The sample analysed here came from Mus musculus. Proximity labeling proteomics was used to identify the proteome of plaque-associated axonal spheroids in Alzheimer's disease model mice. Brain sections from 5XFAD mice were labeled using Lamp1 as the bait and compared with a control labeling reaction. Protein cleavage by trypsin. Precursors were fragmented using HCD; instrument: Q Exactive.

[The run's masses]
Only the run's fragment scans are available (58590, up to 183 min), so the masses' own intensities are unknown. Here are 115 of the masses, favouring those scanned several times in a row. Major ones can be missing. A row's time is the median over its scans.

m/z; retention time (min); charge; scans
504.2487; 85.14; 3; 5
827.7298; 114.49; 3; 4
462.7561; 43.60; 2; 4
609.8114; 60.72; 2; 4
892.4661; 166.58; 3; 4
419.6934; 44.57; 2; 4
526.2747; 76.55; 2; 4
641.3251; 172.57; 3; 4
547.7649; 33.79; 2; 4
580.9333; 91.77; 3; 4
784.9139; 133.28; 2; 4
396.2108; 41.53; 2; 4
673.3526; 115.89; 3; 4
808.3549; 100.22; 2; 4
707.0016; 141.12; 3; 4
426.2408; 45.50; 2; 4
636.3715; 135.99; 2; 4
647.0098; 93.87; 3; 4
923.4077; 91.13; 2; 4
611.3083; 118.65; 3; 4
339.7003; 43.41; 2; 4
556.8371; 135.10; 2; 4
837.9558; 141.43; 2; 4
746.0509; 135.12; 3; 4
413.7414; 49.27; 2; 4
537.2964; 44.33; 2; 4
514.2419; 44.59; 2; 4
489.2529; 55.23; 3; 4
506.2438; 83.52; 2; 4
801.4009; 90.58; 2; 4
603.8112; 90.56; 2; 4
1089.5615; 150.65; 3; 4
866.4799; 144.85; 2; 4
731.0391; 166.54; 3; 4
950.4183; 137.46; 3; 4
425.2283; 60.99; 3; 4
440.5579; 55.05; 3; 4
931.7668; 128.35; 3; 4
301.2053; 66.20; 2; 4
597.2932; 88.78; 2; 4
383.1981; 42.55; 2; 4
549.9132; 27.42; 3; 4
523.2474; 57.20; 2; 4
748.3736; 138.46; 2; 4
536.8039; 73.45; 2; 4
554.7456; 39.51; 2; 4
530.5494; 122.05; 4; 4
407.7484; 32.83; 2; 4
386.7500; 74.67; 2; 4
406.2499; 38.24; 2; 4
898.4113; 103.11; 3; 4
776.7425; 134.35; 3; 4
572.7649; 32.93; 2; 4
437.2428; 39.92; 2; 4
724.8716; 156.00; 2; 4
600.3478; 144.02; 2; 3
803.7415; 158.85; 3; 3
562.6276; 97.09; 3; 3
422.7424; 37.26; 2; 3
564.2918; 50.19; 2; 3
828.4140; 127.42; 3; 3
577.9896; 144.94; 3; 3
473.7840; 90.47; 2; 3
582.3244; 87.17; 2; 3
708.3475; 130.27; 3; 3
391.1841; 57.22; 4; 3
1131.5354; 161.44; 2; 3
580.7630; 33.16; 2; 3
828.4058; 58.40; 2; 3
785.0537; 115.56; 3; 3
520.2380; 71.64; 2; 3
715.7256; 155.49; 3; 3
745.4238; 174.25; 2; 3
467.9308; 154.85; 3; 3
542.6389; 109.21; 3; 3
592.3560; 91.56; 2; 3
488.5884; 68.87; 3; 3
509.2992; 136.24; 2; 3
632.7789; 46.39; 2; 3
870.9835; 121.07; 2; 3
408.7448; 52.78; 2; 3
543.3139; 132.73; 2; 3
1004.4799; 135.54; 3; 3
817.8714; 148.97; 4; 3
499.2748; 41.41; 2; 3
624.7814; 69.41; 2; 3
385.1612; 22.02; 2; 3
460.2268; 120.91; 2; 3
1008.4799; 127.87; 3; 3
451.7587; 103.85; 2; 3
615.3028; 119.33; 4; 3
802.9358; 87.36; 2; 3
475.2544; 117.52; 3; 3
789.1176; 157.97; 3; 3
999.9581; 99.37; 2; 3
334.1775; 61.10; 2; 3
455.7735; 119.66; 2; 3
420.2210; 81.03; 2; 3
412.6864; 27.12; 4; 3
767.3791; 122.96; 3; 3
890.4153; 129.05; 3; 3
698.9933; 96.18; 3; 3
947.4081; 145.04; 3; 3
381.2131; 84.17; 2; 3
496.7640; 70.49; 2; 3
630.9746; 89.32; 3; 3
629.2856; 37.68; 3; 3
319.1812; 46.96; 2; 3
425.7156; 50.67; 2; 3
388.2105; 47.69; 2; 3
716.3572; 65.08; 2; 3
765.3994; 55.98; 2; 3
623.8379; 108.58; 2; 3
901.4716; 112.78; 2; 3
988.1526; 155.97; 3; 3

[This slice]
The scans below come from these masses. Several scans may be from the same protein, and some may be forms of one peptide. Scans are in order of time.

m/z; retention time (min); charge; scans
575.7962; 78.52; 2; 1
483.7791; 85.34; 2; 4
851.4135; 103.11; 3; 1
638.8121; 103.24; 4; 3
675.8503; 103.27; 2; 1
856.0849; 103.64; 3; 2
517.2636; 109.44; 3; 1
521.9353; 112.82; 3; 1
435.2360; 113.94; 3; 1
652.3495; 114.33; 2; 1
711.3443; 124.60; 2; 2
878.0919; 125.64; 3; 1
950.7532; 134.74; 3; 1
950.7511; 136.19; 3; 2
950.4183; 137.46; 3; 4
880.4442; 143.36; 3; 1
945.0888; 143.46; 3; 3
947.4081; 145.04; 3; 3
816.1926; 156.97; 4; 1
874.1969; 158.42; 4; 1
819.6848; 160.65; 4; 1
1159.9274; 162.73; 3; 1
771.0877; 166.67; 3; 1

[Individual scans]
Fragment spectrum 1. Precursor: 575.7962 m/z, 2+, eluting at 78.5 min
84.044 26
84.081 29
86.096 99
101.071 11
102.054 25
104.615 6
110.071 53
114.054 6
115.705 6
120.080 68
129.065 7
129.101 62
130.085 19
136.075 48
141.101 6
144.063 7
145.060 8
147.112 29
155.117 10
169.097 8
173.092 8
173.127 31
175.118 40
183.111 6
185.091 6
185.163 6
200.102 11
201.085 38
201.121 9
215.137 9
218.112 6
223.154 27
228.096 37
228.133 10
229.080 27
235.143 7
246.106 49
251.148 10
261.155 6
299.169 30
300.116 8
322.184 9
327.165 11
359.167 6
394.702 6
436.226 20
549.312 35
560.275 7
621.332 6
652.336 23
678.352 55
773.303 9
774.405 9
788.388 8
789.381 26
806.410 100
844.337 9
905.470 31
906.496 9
Peptide matches: {"SGTVQELNFR": "confident"}
Protein: Acetyl-CoA carboxylase 1 (Acaca, Q5SWU9) (or a close relative)
Peak annotations:
84.04  imm. E-H2O
86.10  imm. L/I
101.07  imm. Q
102.05  imm. E
120.08  imm. F
145.06  b2
173.13  internal TV-CO
175.12  y1
183.11  internal TV-H2O
201.12  internal TV
218.11  a3
228.10  b3-H2O
228.13  internal VQ
246.11  b3
322.18  y2
327.17  b4-H2O
394.70  y6-H2O++
436.23  y3
549.31  y4
678.35  y5
788.39  y6-H2O
789.38  y6-NH3
806.41  y6
905.47  y7

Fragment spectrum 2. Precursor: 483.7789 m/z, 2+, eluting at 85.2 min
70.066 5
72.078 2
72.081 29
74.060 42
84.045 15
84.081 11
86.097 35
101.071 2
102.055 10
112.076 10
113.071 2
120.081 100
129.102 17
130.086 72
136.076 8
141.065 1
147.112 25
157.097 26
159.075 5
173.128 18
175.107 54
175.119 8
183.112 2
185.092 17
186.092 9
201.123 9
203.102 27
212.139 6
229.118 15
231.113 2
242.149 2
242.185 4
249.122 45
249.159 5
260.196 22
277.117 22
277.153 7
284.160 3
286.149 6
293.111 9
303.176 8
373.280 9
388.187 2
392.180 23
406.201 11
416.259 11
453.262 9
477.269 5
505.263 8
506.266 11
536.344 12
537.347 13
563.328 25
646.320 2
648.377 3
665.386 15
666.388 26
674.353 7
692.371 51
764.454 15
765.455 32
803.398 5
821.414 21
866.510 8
Peptide matches: {"TTVEYLIK": "confident"}
Protein: Acetyl-CoA carboxylase 1 (Acaca, Q5SWU9)
Peak annotations:
72.08  imm. V
74.06  a1
84.05  imm. E-H2O
84.08  imm. K-NH3
86.10  imm. L/I
102.06  imm. E
129.10  y1-H2O
130.09  y1-NH3
136.08  imm. Y
147.11  y1
175.11  a2
185.09  b2-H2O
203.10  b2
242.19  y2-H2O
260.20  y2
284.16  b3-H2O
373.28  y3
392.18  internal VEY
505.26  internal VEYL
536.34  y4
665.39  y5
764.45  y6

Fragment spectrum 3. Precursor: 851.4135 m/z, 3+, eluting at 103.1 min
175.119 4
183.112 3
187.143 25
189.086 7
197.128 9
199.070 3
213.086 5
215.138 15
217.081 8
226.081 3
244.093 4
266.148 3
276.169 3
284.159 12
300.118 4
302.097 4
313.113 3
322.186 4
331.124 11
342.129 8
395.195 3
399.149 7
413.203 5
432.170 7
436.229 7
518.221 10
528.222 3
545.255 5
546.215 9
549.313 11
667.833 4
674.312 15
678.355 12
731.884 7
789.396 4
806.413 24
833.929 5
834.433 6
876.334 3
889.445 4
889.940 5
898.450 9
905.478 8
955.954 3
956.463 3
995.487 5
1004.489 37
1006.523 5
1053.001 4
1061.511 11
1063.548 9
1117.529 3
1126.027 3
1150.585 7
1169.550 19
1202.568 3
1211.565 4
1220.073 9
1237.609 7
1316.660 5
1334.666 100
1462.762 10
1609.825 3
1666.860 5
Compared with scan 1, the neutral mass is about 1401.64 Da heavier. Shared peaks include that scan's y1, y2, y3, y4, y5, y6 and y7.
Peptide matches: {"ITSENPDEGFKPSSGTVQELNFR": "confident"}
Protein: Acetyl-CoA carboxylase 1 (Acaca, Q5SWU9) (or a close relative)
Peak annotations:
175.12  y1
187.14  a2
189.09  internal TS
197.13  b2-H2O
199.07  internal SE-H2O
213.09  internal PD
215.14  b2
217.08  internal SE
226.08  internal EN-H2O
244.09  internal EN
276.17  internal FK
284.16  b3-H2O
302.10  internal DEG
313.11  internal SEN-H2O
322.19  y2
331.12  internal SEN
342.13  internal PDE
395.20  y6-NH3++
399.15  internal PDEG
413.20  b4-H2O
432.17  internal TSEN
436.23  y3
545.26  b5
546.22  internal PDEGF
549.31  y4
667.83  y12++
674.31  internal PDEGFK
678.36  y5
731.88  y13++
806.41  y6
833.93  y15++
834.43  y15++ isotope
889.45  y16-H2O++
889.94  y16-NH3++
898.45  y16++
905.48  y7
995.49  y18-H2O++
1004.49  y18++
1006.52  y8
1053.00  y19-NH3++
1061.51  y19++
1063.55  y9
1117.53  y20-NH3++
1126.03  y20++
1150.59  y10
1169.55  y21++
1211.57  y22-NH3++
1220.07  y22++
1237.61  y11
1316.66  y12-H2O
1334.67  y12
1462.76  y13
1609.83  y14
1666.86  y15

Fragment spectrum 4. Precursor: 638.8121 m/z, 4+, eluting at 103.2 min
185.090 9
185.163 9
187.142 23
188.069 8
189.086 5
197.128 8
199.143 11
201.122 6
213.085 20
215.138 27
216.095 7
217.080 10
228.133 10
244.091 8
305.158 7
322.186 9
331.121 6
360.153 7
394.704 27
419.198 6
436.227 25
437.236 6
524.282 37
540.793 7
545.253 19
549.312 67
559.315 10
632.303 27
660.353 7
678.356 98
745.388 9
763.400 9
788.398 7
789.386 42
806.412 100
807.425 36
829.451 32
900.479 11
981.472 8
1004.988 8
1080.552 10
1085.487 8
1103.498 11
Same neutral mass as scan 3, at another charge and at about the same time. Recurring here: scan 3's b2, b5, y2, y3, y4, y5 and y6.
Peptide matches: {"ITSENPDEGFKPSSGTVQELNFR": "fairly confident"}
Protein: Acetyl-CoA carboxylase 1 (Acaca, Q5SWU9) (or a close relative)
Peak annotations:
185.09  internal PS
187.14  a2
189.09  internal TS
197.13  b2-H2O
201.12  internal TV
213.09  internal PD
215.14  b2
216.10  internal EN-CO
217.08  internal SE
228.13  internal VQ
244.09  internal EN
305.16  y2-NH3
322.19  y2
331.12  internal SEN
394.70  y6-H2O++
419.20  y3-NH3
436.23  y3
545.25  b5
549.31  y4
678.36  y5
788.40  y6-H2O
789.39  y6-NH3
806.41  y6

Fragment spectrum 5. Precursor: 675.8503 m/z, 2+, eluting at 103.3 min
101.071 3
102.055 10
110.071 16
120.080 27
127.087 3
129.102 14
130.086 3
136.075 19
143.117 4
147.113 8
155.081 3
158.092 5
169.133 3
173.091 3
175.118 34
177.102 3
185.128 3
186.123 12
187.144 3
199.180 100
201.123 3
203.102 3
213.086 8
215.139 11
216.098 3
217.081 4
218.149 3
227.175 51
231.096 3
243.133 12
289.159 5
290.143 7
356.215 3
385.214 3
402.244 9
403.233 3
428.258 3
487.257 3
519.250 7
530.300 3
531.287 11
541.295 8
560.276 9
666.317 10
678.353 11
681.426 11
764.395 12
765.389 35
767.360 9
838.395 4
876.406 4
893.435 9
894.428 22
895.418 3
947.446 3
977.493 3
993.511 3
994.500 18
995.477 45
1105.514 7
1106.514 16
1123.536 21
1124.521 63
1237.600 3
Peptide matches: {"LLETESFQ[Deamidated]LNR": "fairly confident", "LLETESFQLN[Deamidated]R": "doubtful"}
Too few site-determining ions to place the modification firmly.
Protein: Acetyl-CoA carboxylase 1 (Acaca, Q5SWU9)
Peak annotations, taking the likeliest candidate:
102.06  imm. E
120.08  imm. F
158.09  y1-NH3
175.12  y1
199.18  a2
203.10  internal ET-CO
213.09  internal ET-H2O
215.14  internal LE-CO
217.08  internal ES
227.18  b2
231.10  internal ET
243.13  internal LE
289.16  y2
356.22  b3
385.21  y3-NH3
402.24  y3
531.29  y4
678.35  y5
765.39  y6
894.43  y7
995.48  y8
1106.51  y9-H2O
1124.52  y9
1237.60  y10

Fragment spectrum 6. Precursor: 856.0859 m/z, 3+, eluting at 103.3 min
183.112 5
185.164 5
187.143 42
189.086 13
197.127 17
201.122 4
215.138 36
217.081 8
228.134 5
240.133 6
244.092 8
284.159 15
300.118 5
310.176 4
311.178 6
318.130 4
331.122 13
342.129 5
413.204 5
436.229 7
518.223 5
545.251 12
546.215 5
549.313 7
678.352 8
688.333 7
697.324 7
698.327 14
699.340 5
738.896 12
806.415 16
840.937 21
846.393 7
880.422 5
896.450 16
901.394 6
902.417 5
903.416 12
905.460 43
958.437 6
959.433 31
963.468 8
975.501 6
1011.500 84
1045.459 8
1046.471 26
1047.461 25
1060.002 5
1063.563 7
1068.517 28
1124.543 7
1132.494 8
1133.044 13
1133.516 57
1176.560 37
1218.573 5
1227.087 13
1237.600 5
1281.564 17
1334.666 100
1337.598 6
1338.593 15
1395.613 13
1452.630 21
Relative to scan 4, the neutral mass is about 14.02 Da heavier. The peaks in common include scan 4's b2, b5, y3, y4, y5 and y6.
Peptide matches: {"ITSENPDEGFK[Methyl]PSSGTVQELNFR": "fairly confident"}
Protein: Acetyl-CoA carboxylase 1 (Acaca, Q5SWU9) (or a close relative)
Peak annotations:
183.11  internal TV-H2O
187.14  a2
189.09  internal TS
197.13  b2-H2O
201.12  internal TV
215.14  b2
217.08  internal SE
228.13  internal VQ
244.09  internal EN
284.16  b3-H2O
300.12  internal TSE-H2O
318.13  internal TSE
331.12  internal SEN
342.13  internal PDE
413.20  b4-H2O
436.23  y3
545.25  b5
546.22  internal PDEGF
549.31  y4
678.35  y5
688.33  internal PDEGFK[Methyl]
738.90  y13++
806.42  y6
840.94  y15++
896.45  y16-H2O++
905.46  y16++
1011.50  y18++
1060.00  y19-NH3++
1063.56  y9
1068.52  y19++
1124.54  y20-NH3++
1133.04  y20++
1176.56  y21++
1218.57  y22-NH3++
1227.09  y22++
1237.60  y11
1334.67  y12

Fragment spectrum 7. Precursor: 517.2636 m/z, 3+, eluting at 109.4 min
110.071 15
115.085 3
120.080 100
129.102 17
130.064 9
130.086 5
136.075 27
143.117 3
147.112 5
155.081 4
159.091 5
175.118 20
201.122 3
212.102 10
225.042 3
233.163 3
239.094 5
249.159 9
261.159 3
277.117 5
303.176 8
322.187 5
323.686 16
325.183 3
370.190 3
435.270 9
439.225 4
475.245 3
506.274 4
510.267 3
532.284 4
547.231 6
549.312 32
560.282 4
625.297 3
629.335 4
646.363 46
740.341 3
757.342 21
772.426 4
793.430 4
Peptide matches: {"KVNNADDFPNLFR": "confident"}
Protein: Acetyl-CoA carboxylase 1 (Acaca, Q5SWU9)
Peak annotations:
120.08  imm. F
175.12  y1
212.10  internal PN
233.16  internal LF-CO
261.16  internal LF
322.19  y2
323.69  y5++
325.18  b3-NH3
435.27  y3
439.23  b4-NH3
510.27  b5-NH3
532.28  y4-NH3
549.31  y4
625.30  b6-NH3
629.34  y5-NH3
646.36  y5
757.34  b7
793.43  y6

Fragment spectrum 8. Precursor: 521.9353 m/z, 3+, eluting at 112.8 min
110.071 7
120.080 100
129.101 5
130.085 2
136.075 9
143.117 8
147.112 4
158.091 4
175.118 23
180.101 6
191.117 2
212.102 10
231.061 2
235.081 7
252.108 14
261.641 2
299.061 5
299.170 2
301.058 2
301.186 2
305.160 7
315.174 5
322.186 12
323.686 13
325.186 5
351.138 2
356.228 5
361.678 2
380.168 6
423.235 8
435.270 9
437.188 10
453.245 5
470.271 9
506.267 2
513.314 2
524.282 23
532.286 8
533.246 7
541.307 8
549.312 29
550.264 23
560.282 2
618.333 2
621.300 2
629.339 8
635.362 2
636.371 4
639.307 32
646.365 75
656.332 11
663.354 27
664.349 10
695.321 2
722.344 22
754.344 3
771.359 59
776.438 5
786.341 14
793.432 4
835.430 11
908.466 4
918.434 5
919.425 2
Against scan 7, this peptide measures about 14.02 Da heavier. The peaks in common include that scan's y1, y2, y3, y4, y5, y5++ and y6. Shifted by that mass: scan 7's b7 to 771.36.
Peptide matches: {"K[Methyl]VNNADDFPNLFR": "fairly confident"}
Protein: Acetyl-CoA carboxylase 1 (Acaca, Q5SWU9)
Peak annotations:
120.08  imm. F
158.09  y1-NH3
175.12  y1
212.10  internal PN
231.06  internal DD
305.16  y2-NH3
315.17  y5-NH3++
322.19  y2
323.69  y5++
325.19  internal PNL
356.23  b3
435.27  y3
453.25  b4-NH3
470.27  b4
513.31  a5
524.28  b5-NH3
532.29  y4-NH3
541.31  b5
549.31  y4
629.34  y5-NH3
639.31  b6-NH3
646.37  y5
656.33  b6
771.36  b7
793.43  y6
908.47  y7
918.43  b8

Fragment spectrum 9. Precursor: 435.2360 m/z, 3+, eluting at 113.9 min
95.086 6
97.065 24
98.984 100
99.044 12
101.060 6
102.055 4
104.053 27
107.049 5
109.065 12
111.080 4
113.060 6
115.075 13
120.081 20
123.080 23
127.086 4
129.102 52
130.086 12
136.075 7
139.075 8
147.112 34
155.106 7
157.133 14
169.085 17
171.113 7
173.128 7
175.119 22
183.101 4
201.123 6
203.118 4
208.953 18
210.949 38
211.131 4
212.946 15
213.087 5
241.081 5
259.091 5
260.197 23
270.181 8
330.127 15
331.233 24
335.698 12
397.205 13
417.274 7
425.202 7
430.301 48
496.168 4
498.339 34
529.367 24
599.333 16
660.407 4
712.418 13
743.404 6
Peptide matches: {"EEAISNMVVALK": "confident"}
Protein: Acetyl-CoA carboxylase 1 (Acaca, Q5SWU9) (or a close relative)
Peak annotations:
102.06  a1
104.05  imm. M
129.10  y1-H2O
130.09  y1-NH3
147.11  y1
241.08  b2-H2O
259.09  b2
260.20  y2
270.18  internal VVA
330.13  b3
331.23  y3
425.20  b4-H2O
430.30  y4
529.37  y5
660.41  y6

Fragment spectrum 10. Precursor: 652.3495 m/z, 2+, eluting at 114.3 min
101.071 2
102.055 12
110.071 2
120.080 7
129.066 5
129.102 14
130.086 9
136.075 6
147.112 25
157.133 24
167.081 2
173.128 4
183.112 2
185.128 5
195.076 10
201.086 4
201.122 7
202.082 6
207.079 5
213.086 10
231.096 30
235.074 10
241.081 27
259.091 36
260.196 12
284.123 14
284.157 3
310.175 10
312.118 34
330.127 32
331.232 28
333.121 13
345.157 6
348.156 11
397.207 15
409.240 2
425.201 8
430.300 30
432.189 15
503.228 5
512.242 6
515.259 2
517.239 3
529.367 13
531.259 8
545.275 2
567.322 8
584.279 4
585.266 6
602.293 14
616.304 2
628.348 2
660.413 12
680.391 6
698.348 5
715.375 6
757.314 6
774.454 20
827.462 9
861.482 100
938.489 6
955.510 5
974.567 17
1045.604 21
Same neutral mass as scan 9, in a different charge state and at about the same time. The peaks in common include scan 9's b2, b3, y1, y2, y3, y4, y5 and y6.
Peptide matches: {"EEAISNMVVALK": "confident"}
Protein: Acetyl-CoA carboxylase 1 (Acaca, Q5SWU9) (or a close relative)
Peak annotations:
102.06  a1
129.10  y1-H2O
130.09  y1-NH3
147.11  y1
157.13  internal AI-CO
173.13  internal IS-CO
183.11  internal IS-H2O
185.13  internal AI
201.09  internal EA
201.12  internal IS
202.08  internal SN
231.10  a2
241.08  b2-H2O
259.09  b2
260.20  y2
312.12  b3-H2O
330.13  b3
331.23  y3
333.12  internal SNM
345.16  internal NMV
425.20  b4-H2O
430.30  y4
432.19  internal SNMV
529.37  y5
660.41  y6
757.31  b7-H2O
774.45  y7
861.48  y8
974.57  y9
1045.60  y10

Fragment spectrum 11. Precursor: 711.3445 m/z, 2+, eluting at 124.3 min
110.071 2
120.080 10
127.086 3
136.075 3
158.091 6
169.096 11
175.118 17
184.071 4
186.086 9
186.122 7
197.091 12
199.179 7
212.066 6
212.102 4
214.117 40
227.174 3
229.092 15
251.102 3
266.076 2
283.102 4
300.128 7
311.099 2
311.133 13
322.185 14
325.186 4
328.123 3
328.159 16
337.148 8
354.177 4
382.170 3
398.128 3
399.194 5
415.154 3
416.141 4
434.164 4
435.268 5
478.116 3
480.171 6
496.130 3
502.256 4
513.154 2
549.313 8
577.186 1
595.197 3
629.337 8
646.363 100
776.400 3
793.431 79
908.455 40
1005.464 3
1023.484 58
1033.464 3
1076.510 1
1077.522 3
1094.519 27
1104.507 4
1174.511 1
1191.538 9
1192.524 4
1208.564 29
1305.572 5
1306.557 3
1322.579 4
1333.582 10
Compared with scan 7, the neutral mass is about 128.09 Da lighter. Recurring here: scan 7's y1, y2, y3, y4, y5 and y6.
Peptide matches: {"VNNADDFPNLFR": "confident"}
Protein: Acetyl-CoA carboxylase 1 (Acaca, Q5SWU9)
Peak annotations:
120.08  imm. F
158.09  y1-NH3
175.12  y1
186.09  internal NA
186.12  a2
197.09  b2-NH3
212.10  internal PN
214.12  b2
229.09  internal NN
300.13  internal NNA
311.13  b3-NH3
322.19  y2
325.19  internal PNL
328.16  b3
382.17  b4-NH3
399.19  b4
415.15  internal NNAD
416.14  internal NADD
435.27  y3
549.31  y4
629.34  y5-NH3
646.36  y5
776.40  y6-NH3
793.43  y6
908.46  y7
1005.46  y8-H2O
1023.48  y8
1076.51  y9-H2O
1094.52  y9
1191.54  y10-NH3
1208.56  y10
1305.57  y11-NH3

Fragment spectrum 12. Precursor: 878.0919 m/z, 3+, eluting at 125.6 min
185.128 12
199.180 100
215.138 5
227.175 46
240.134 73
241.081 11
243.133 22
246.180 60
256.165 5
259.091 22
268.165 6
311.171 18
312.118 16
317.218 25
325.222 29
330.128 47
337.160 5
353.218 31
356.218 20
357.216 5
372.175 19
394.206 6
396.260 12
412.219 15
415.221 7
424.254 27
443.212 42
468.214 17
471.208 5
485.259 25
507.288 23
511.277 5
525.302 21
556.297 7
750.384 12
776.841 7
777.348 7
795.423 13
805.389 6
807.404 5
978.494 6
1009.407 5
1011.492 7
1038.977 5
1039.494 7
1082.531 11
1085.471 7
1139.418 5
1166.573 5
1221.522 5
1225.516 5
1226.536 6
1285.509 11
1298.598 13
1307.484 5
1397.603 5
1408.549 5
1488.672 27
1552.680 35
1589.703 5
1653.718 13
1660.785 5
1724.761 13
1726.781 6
Peptide matches: {"IIEEAPAAIATPAVFEHM[Oxidation]EQC[Trioxidation]AVK": "fairly confident"}
Protein: Acetyl-CoA carboxylase 1 (Acaca, Q5SWU9)
Peak annotations:
199.18  a2
227.18  b2
240.13  internal APA
246.18  y2
256.17  internal AAI
268.17  internal PAV
311.17  internal APAA
312.12  internal EEA-H2O
317.22  y3
330.13  internal EEA
353.22  internal PAAI
356.22  b3
372.18  internal IEE
424.25  internal PAAIA
443.21  internal IEEA
468.21  y4
485.26  b4
525.30  internal PAAIAT
556.30  b5
776.84  y13++
777.35  y13++ isotope
795.42  b8
1009.41  y8
1038.98  y19++
1221.52  y10-CH4SO
1285.51  y10
1488.67  y13-CH4SO
1552.68  y13
1653.72  y14
1724.76  y15

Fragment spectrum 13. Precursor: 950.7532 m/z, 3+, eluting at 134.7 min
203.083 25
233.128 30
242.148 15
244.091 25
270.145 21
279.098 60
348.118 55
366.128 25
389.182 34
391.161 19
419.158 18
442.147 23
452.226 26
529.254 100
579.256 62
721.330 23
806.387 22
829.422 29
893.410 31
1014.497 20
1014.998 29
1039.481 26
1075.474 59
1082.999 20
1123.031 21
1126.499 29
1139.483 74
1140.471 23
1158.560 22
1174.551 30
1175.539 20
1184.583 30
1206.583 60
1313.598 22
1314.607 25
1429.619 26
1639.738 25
Peptide matches: {"M[Oxidation]MYGVSPWGDAPIDFENSAHVPC[Carbamidomethyl]PR as its M+1 isotope": "leaning"}
Protein: Acetyl-CoA carboxylase 1 (Acaca, Q5SWU9), if the peptide is right
Peak annotations:
442.15  b3
529.25  y4
1083.00  y19++
1126.50  y20++
1140.47  b10
1313.60  y11
1314.61  y11 isotope

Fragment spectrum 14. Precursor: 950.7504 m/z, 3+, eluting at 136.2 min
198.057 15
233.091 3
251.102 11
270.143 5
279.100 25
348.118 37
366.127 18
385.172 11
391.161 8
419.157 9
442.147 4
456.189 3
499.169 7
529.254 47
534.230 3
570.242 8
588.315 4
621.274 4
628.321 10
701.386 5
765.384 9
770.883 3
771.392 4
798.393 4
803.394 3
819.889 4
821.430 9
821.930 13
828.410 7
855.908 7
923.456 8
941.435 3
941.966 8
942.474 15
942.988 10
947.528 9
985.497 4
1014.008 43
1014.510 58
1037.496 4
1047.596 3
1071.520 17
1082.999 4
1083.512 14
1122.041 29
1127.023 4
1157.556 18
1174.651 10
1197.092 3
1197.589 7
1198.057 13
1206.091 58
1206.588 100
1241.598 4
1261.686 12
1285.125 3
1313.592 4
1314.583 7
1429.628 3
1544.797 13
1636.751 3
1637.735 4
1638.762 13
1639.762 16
Peptide matches: {"M[Oxidation]MYGVSPWGDAPIDFENSAHVPC[Carbamidomethyl]PR as its M+1 isotope": "tentative"}
Protein: Acetyl-CoA carboxylase 1 (Acaca, Q5SWU9), if the peptide is right
Peak annotations:
442.15  b3
499.17  b4
529.25  y4
621.27  b6-CH4SO
628.32  y5
765.38  y6
819.89  y14++
923.46  y8
941.44  y17++
1037.50  y9
1083.00  y19++
1313.59  y11
1638.76  y14
1639.76  y14 isotope

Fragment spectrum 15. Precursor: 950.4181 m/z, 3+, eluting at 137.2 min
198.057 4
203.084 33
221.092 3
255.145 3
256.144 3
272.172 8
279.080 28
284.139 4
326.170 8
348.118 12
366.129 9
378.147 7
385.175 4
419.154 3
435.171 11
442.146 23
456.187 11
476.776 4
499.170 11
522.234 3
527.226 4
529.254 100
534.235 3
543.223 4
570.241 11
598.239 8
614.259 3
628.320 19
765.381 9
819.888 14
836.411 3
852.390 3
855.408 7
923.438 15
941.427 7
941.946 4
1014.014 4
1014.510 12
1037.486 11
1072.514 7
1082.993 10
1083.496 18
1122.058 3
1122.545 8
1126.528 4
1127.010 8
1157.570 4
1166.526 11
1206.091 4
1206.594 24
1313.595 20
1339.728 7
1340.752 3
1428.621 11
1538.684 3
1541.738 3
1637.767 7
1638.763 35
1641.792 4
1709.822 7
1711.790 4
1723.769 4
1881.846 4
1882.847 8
Peptide matches: {"M[Oxidation]MYGVSPWGDAPIDFENSAHVPC[Carbamidomethyl]PR": "tentative", "MM[Oxidation]YGVSPWGDAPIDFENSAHVPC[Carbamidomethyl]PR": "tentative"}
Too few site-determining ions to place the modification firmly.
Protein: Acetyl-CoA carboxylase 1 (Acaca, Q5SWU9)
Peak annotations, taking the likeliest candidate:
221.09  internal YG
255.15  y2-NH3
256.14  internal PW-CO
272.17  y2
279.08  b2
284.14  internal PW
326.17  internal PID
378.15  b3-CH4SO
435.17  b4-CH4SO
442.15  b3
456.19  internal PWGD
499.17  b4
527.23  internal PWGDA
529.25  y4
534.24  b5-CH4SO
570.24  a5
598.24  b5
628.32  y5
765.38  y6
819.89  y14++
836.41  y7
855.41  y15++
923.44  y8
941.43  y17++
1037.49  y9
1082.99  y19++
1083.50  y19++ isotope
1126.53  y20++
1166.53  y10
1313.60  y11
1428.62  y12
1541.74  y13
1638.76  y14
1709.82  y15
1881.85  y17
1882.85  y17 isotope

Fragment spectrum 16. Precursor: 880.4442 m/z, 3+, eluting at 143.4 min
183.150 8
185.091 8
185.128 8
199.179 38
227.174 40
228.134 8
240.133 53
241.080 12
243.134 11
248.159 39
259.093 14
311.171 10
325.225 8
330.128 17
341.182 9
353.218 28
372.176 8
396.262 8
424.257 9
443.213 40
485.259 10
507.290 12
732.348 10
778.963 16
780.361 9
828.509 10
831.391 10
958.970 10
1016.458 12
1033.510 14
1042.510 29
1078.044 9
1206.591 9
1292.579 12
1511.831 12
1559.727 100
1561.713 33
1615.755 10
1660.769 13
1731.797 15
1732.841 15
Peptide matches: {"IIEEAPAAIATPAVFEHME[Methyl]QC[Carbamidomethyl]AVK": "doubtful", "IIEEAPAAIATPAVFEHMEQC[Carbamidomethyl]AVK[Methyl]": "doubtful"}
Too few site-determining ions to place the modification firmly.
Protein: Acetyl-CoA carboxylase 1 (Acaca, Q5SWU9), if the peptide is right
Peak annotations, taking the likeliest candidate:
185.13  internal AI
199.18  a2
227.17  b2
240.13  internal APA
241.08  internal EE-H2O
243.13  internal IE
259.09  internal EE
311.17  internal APAA
330.13  internal EEA
341.18  internal ATPA
353.22  internal PAAI
372.18  internal IEE
443.21  internal IEEA
485.26  b4
780.36  y13++
1016.46  y8
1033.51  y19-H2O++
1042.51  y19++
1078.04  y20++
1292.58  y10
1559.73  y13
1660.77  y14
1731.80  y15

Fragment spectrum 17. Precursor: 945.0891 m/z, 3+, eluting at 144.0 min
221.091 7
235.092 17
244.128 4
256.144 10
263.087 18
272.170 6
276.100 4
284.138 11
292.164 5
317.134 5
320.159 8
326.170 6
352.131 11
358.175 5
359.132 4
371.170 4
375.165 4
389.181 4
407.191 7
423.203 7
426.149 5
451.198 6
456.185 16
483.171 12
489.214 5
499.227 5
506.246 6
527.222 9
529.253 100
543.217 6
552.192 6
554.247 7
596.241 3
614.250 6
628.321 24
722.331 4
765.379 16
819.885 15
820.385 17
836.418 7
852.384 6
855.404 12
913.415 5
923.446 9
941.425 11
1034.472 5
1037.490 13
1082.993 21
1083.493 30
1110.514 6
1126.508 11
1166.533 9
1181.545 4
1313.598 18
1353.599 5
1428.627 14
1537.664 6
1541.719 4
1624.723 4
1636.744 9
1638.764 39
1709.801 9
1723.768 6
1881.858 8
Peptide matches: {"MMYGVSPWGDAPIDFENSAHVPC[Carbamidomethyl]PR": "confident"}
Protein: Acetyl-CoA carboxylase 1 (Acaca, Q5SWU9)
Peak annotations:
221.09  internal YG
235.09  a2
244.13  internal GVS
256.14  internal PW-CO
263.09  b2
272.17  y2
284.14  internal PW
320.16  internal YGV
326.17  internal PID
352.13  internal MYG
359.13  internal WGD
371.17  internal SPW
407.19  internal YGVS
426.15  b3
451.20  internal MYGV
456.19  internal PWGD
483.17  b4
527.22  internal PWGDA
529.25  y4
628.32  y5
765.38  y6
819.89  y14++
820.39  y14++ isotope
836.42  y7
855.40  y15++
923.45  y8
941.43  y17++
1034.47  y18++
1037.49  y9
1082.99  y19++
1083.49  y19++ isotope
1126.51  y20++
1166.53  y10
1313.60  y11
1428.63  y12
1541.72  y13
1638.76  y14
1709.80  y15
1881.86  y17

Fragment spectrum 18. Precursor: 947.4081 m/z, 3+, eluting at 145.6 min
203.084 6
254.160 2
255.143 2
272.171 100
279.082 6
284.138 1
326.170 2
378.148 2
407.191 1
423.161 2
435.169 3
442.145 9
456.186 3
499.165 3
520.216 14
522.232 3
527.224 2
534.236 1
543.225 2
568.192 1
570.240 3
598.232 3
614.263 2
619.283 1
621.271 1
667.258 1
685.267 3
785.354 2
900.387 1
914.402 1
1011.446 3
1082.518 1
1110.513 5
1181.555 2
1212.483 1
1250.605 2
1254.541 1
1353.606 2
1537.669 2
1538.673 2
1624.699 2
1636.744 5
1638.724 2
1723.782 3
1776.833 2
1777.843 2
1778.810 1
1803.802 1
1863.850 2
Peptide matches: {"M[Oxidation]MYGVSPWGDAPIDFENSAHVPC[Trioxidation]PR": "doubtful", "MM[Oxidation]YGVSPWGDAPIDFENSAHVPC[Trioxidation]PR": "doubtful"}
Too few site-determining ions to place the modification firmly.
Protein: Acetyl-CoA carboxylase 1 (Acaca, Q5SWU9), if the peptide is right
Peak annotations, taking the likeliest candidate:
254.16  y2-H2O
255.14  y2-NH3
272.17  y2
279.08  b2
284.14  internal PW
326.17  internal PID
378.15  b3-CH4SO
407.19  internal YGVS
423.16  y3
435.17  b4-CH4SO
442.15  b3
456.19  internal PWGD
499.17  b4
520.22  y4
527.22  internal PWGDA
534.24  b5-CH4SO
570.24  y10-H2O++
598.23  b5
619.28  y5
621.27  b6-CH4SO
667.26  b6-H2O
685.27  b6
914.40  y8

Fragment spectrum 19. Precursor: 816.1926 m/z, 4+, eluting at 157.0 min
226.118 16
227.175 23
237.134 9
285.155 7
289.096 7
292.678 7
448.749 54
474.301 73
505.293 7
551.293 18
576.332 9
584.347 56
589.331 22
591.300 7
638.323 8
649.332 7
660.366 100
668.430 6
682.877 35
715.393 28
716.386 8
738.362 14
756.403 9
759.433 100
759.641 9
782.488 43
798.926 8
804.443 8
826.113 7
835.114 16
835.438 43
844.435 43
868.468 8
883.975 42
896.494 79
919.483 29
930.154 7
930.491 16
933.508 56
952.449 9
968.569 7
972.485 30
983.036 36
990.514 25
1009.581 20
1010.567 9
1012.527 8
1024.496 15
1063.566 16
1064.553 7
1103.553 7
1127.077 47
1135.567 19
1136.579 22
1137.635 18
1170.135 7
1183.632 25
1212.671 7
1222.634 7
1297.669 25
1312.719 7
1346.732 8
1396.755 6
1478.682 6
Peptide matches: {"LIAEK[Methyl]VQAERPDTMLGVVC[Carbamidomethyl]GALHVADVSLR": "doubtful"}
Protein: Acetyl-CoA carboxylase 1 (Acaca, Q5SWU9), if the peptide is right
Peak annotations:
227.18  b2
237.13  internal HV
289.10  internal C[Carbamidomethyl]GA
448.75  y8++
474.30  y4
505.29  y9++
589.33  y5
649.33  y12++
660.37  y6
668.43  b6
682.88  b12++
759.43  y7
798.93  b14++
835.11  b23+++
883.98  b16++
896.49  y8
930.15  b26+++
930.49  b26+++ isotope
933.51  b17++
983.04  b18++
1009.58  y9
1012.53  y28+++
1127.08  b21++
1137.64  y11
1183.63  b22++
1297.67  y12
1346.73  b12-H2O

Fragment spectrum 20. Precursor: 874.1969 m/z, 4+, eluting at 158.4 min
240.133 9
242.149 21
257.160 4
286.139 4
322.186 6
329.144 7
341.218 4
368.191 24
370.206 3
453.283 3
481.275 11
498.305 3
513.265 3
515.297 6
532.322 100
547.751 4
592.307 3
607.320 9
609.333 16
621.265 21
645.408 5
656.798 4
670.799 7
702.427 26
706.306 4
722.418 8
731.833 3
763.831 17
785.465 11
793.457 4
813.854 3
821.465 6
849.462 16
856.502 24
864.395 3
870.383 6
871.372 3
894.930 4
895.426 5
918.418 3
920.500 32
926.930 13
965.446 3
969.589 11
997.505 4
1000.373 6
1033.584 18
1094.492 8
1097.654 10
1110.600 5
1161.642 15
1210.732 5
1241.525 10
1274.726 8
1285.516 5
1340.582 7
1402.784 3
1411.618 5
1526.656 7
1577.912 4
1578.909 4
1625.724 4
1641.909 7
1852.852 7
Peptide matches: {"LQVEHPC[Carbamidomethyl]TEM[Oxidation]VADVNLPAAQLQIAM[Oxidation]GIPLFR": "confident"}
Protein: Acetyl-CoA carboxylase 1 (Acaca, Q5SWU9)
Peak annotations:
240.13  internal PAA
242.15  b2
286.14  internal VAD
322.19  y2
329.14  internal DVN
341.22  b3
368.19  internal PAAQ
370.21  internal QLQ
481.28  internal PAAQL
515.30  y4-NH3
532.32  y4
547.75  b9++
607.32  b5
609.33  internal PAAQLQ
621.27  b10++
645.41  y5
670.80  b11++
702.43  y6
763.83  b13++
785.47  y7-CH4SO
821.47  y15++
849.46  y7
856.50  y8-CH4SO
864.40  b7
870.38  b15++
918.42  b16-NH3++
920.50  y8
926.93  b16++
965.45  b8
969.59  y9-CH4SO
1033.58  y9
1094.49  b9
1161.64  y10
1210.73  y11-CH4SO
1241.53  b10
1274.73  y11
1340.58  b11
1402.78  y12
1411.62  b12
1526.66  b13
1577.91  y15-CH4SO
1578.91  y15-CH4SO isotope
1625.72  b14
1641.91  y15
1852.85  b16

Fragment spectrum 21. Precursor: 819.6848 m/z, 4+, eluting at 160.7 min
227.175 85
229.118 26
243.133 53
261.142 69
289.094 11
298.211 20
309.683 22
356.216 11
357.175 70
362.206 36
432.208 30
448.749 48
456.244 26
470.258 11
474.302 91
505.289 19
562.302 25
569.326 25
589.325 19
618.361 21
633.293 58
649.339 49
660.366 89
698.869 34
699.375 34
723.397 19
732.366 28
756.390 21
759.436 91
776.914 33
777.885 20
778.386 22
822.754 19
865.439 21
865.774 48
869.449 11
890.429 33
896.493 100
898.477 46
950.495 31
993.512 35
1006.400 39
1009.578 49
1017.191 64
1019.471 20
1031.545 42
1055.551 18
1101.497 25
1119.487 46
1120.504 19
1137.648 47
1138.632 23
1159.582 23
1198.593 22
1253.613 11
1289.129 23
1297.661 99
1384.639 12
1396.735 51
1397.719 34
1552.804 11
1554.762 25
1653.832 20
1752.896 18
Peptide matches: {"LIAEK[Formyl]VQAERPDTMLGVVC[Carbamidomethyl]GALHVADVSLR": "fairly confident"}
Protein: Acetyl-CoA carboxylase 1 (Acaca, Q5SWU9)
Peak annotations:
227.18  b2
289.09  internal C[Carbamidomethyl]GA
298.21  b3
357.18  internal AEK[Formyl]
448.75  y8++
456.24  internal AEK[Formyl]V
470.26  internal IAEK[Formyl]
474.30  y4
505.29  y9++
569.33  y11++
589.33  y5
649.34  y12++
660.37  y6
698.87  y13++
699.38  y13++ isotope
756.39  b21+++
759.44  y7
776.91  y15++
822.75  y23+++
865.44  y24+++
865.77  y24+++ isotope
896.49  y8
898.48  y25+++
950.50  y26+++
993.51  y27+++
1009.58  y9
1017.19  y28+++
1055.55  y20++
1137.65  y11
1289.13  y24-NH3++
1297.66  y12
1396.74  y13
1552.80  y15

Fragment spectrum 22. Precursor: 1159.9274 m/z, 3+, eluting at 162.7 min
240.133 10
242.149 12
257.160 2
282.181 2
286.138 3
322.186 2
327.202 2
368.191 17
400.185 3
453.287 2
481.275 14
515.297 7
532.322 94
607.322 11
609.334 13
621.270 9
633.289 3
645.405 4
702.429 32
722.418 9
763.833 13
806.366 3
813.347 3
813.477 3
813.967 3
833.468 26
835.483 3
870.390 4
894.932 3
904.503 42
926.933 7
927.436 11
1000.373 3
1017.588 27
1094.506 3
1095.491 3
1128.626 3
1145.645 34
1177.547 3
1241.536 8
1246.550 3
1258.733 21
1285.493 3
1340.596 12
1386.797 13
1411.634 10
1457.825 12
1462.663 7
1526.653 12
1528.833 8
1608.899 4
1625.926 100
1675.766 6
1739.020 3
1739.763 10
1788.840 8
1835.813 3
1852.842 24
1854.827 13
Compared with scan 20, the neutral mass is about 16.00 Da lighter. Shared peaks include that scan's b13++, b15++, b16, b16++, y2, y4, y5 and y6. Moved by the same mass: that scan's y7 to 833.47, y8 to 904.50, y9 to 1017.59, y10 to 1145.65, y11 to 1258.73.
Peptide matches: {"LQVEHPC[Carbamidomethyl]TEM[Oxidation]VADVNLPAAQLQIAMGIPLFR": "confident"}
Protein: Acetyl-CoA carboxylase 1 (Acaca, Q5SWU9)
Peak annotations:
240.13  internal PAA
242.15  b2
282.18  internal LPA
286.14  internal VAD
322.19  y2
327.20  internal VNL
368.19  internal PAAQ
400.19  internal ADVN
481.28  internal PAAQL
515.30  y4-NH3
532.32  y4
607.32  b5
609.33  internal PAAQLQ
621.27  b10++
645.41  y5
702.43  y6
763.83  b13++
813.48  y15++
833.47  y7
870.39  b15++
904.50  y8
926.93  b16++
927.44  b16++ isotope
1017.59  y9
1094.51  b9
1128.63  y10-NH3
1145.65  y10
1241.54  b10
1258.73  y11
1340.60  b11
1386.80  y12
1411.63  b12
1457.83  y13
1462.66  b13-CH4SO
1526.65  b13
1608.90  y15-NH3
1625.93  y15
1675.77  b15-CH4SO
1739.02  y16
1739.76  b15
1835.81  b16-NH3
1852.84  b16

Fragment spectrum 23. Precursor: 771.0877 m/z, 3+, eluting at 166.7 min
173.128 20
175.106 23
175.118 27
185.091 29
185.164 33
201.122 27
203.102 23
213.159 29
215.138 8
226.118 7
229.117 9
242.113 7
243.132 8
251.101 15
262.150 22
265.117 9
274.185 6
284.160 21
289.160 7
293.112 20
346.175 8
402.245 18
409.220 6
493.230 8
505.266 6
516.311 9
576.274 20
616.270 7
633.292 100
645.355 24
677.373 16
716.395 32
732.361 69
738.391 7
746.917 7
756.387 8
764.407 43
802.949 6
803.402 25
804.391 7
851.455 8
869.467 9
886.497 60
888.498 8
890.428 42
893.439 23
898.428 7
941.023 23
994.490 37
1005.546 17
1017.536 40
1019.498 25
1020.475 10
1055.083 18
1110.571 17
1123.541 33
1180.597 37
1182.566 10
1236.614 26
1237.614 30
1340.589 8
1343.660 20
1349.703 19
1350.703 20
Relative to scan 5, this peptide measures about 960.56 Da heavier. Shared peaks include scan 5's y1, y2 and y3.
Peptide matches: {"TTVEYLIK[Methyl]LLETESFQLNR": "fairly confident"}
Protein: Acetyl-CoA carboxylase 1 (Acaca, Q5SWU9)
Peak annotations:
175.11  a2
175.12  y1
185.09  b2-H2O
203.10  b2
284.16  b3-H2O
289.16  y2
402.25  y3
493.23  internal TVEY
505.27  internal VEYL
576.27  b5-H2O
677.37  y5
764.41  y6
802.95  y13++
893.44  y7
941.02  y15++
994.49  y8
1005.55  y16++
1055.08  y17++
1123.54  y9
1236.61  y10
1237.61  y10 isotope
1349.70  y11
1350.70  y11 isotope

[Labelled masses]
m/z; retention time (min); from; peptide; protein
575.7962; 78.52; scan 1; SGTVQELNFR; Acaca (or a close relative)
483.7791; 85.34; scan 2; TTVEYLIK; Acaca
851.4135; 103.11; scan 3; ITSENPDEGFKPSSGTVQELNFR; Acaca (or a close relative)
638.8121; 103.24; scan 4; ITSENPDEGFKPSSGTVQELNFR; Acaca (or a close relative)
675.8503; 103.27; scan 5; LLETESFQ[Deamidated]LNR (site uncertain); Acaca
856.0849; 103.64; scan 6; ITSENPDEGFK[Methyl]PSSGTVQELNFR; Acaca (or a close relative)
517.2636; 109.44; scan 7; KVNNADDFPNLFR; Acaca
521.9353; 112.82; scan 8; K[Methyl]VNNADDFPNLFR; Acaca
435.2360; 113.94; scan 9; EEAISNMVVALK; Acaca (or a close relative)
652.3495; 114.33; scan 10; EEAISNMVVALK; Acaca (or a close relative)
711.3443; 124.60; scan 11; VNNADDFPNLFR; Acaca
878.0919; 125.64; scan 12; IIEEAPAAIATPAVFEHM[Oxidation]EQC[Trioxidation]AVK; Acaca
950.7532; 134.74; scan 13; M[Oxidation]MYGVSPWGDAPIDFENSAHVPC[Carbamidomethyl]PR as its M+1 isotope (uncertain); Acaca, if the peptide is right
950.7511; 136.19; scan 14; M[Oxidation]MYGVSPWGDAPIDFENSAHVPC[Carbamidomethyl]PR as its M+1 isotope (uncertain); Acaca, if the peptide is right
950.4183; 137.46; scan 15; M[Oxidation]MYGVSPWGDAPIDFENSAHVPC[Carbamidomethyl]PR (site uncertain); Acaca
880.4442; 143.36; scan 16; IIEEAPAAIATPAVFEHME[Methyl]QC[Carbamidomethyl]AVK (only a guess); Acaca, if the peptide is right
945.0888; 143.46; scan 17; MMYGVSPWGDAPIDFENSAHVPC[Carbamidomethyl]PR; Acaca
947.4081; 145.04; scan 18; M[Oxidation]MYGVSPWGDAPIDFENSAHVPC[Trioxidation]PR (only a guess); Acaca, if the peptide is right
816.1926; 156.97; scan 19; LIAEK[Methyl]VQAERPDTMLGVVC[Carbamidomethyl]GALHVADVSLR (only a guess); Acaca, if the peptide is right
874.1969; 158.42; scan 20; LQVEHPC[Carbamidomethyl]TEM[Oxidation]VADVNLPAAQLQIAM[Oxidation]GIPLFR; Acaca
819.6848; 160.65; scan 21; LIAEK[Formyl]VQAERPDTMLGVVC[Carbamidomethyl]GALHVADVSLR; Acaca
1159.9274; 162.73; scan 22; LQVEHPC[Carbamidomethyl]TEM[Oxidation]VADVNLPAAQLQIAMGIPLFR; Acaca
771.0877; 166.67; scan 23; TTVEYLIK[Methyl]LLETESFQLNR; Acaca

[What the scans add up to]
- Scans 1, 2, 3, 4, 5, 6, 7, 8, 9, 10, 11, 12, 15, 17, 20, 21, 22 and 23: 12 peptides of Acetyl-CoA carboxylase 1 (Acaca, Q5SWU9). These scans cover residues 322-334, 386-409, 441-471, 477-501, 509-531, 567-578, 588-606 and 615-644 of its 2345 residues. 3 of the peptides could also come from a close relative. Scans 13, 14, 16, 18 and 19 may belong here too.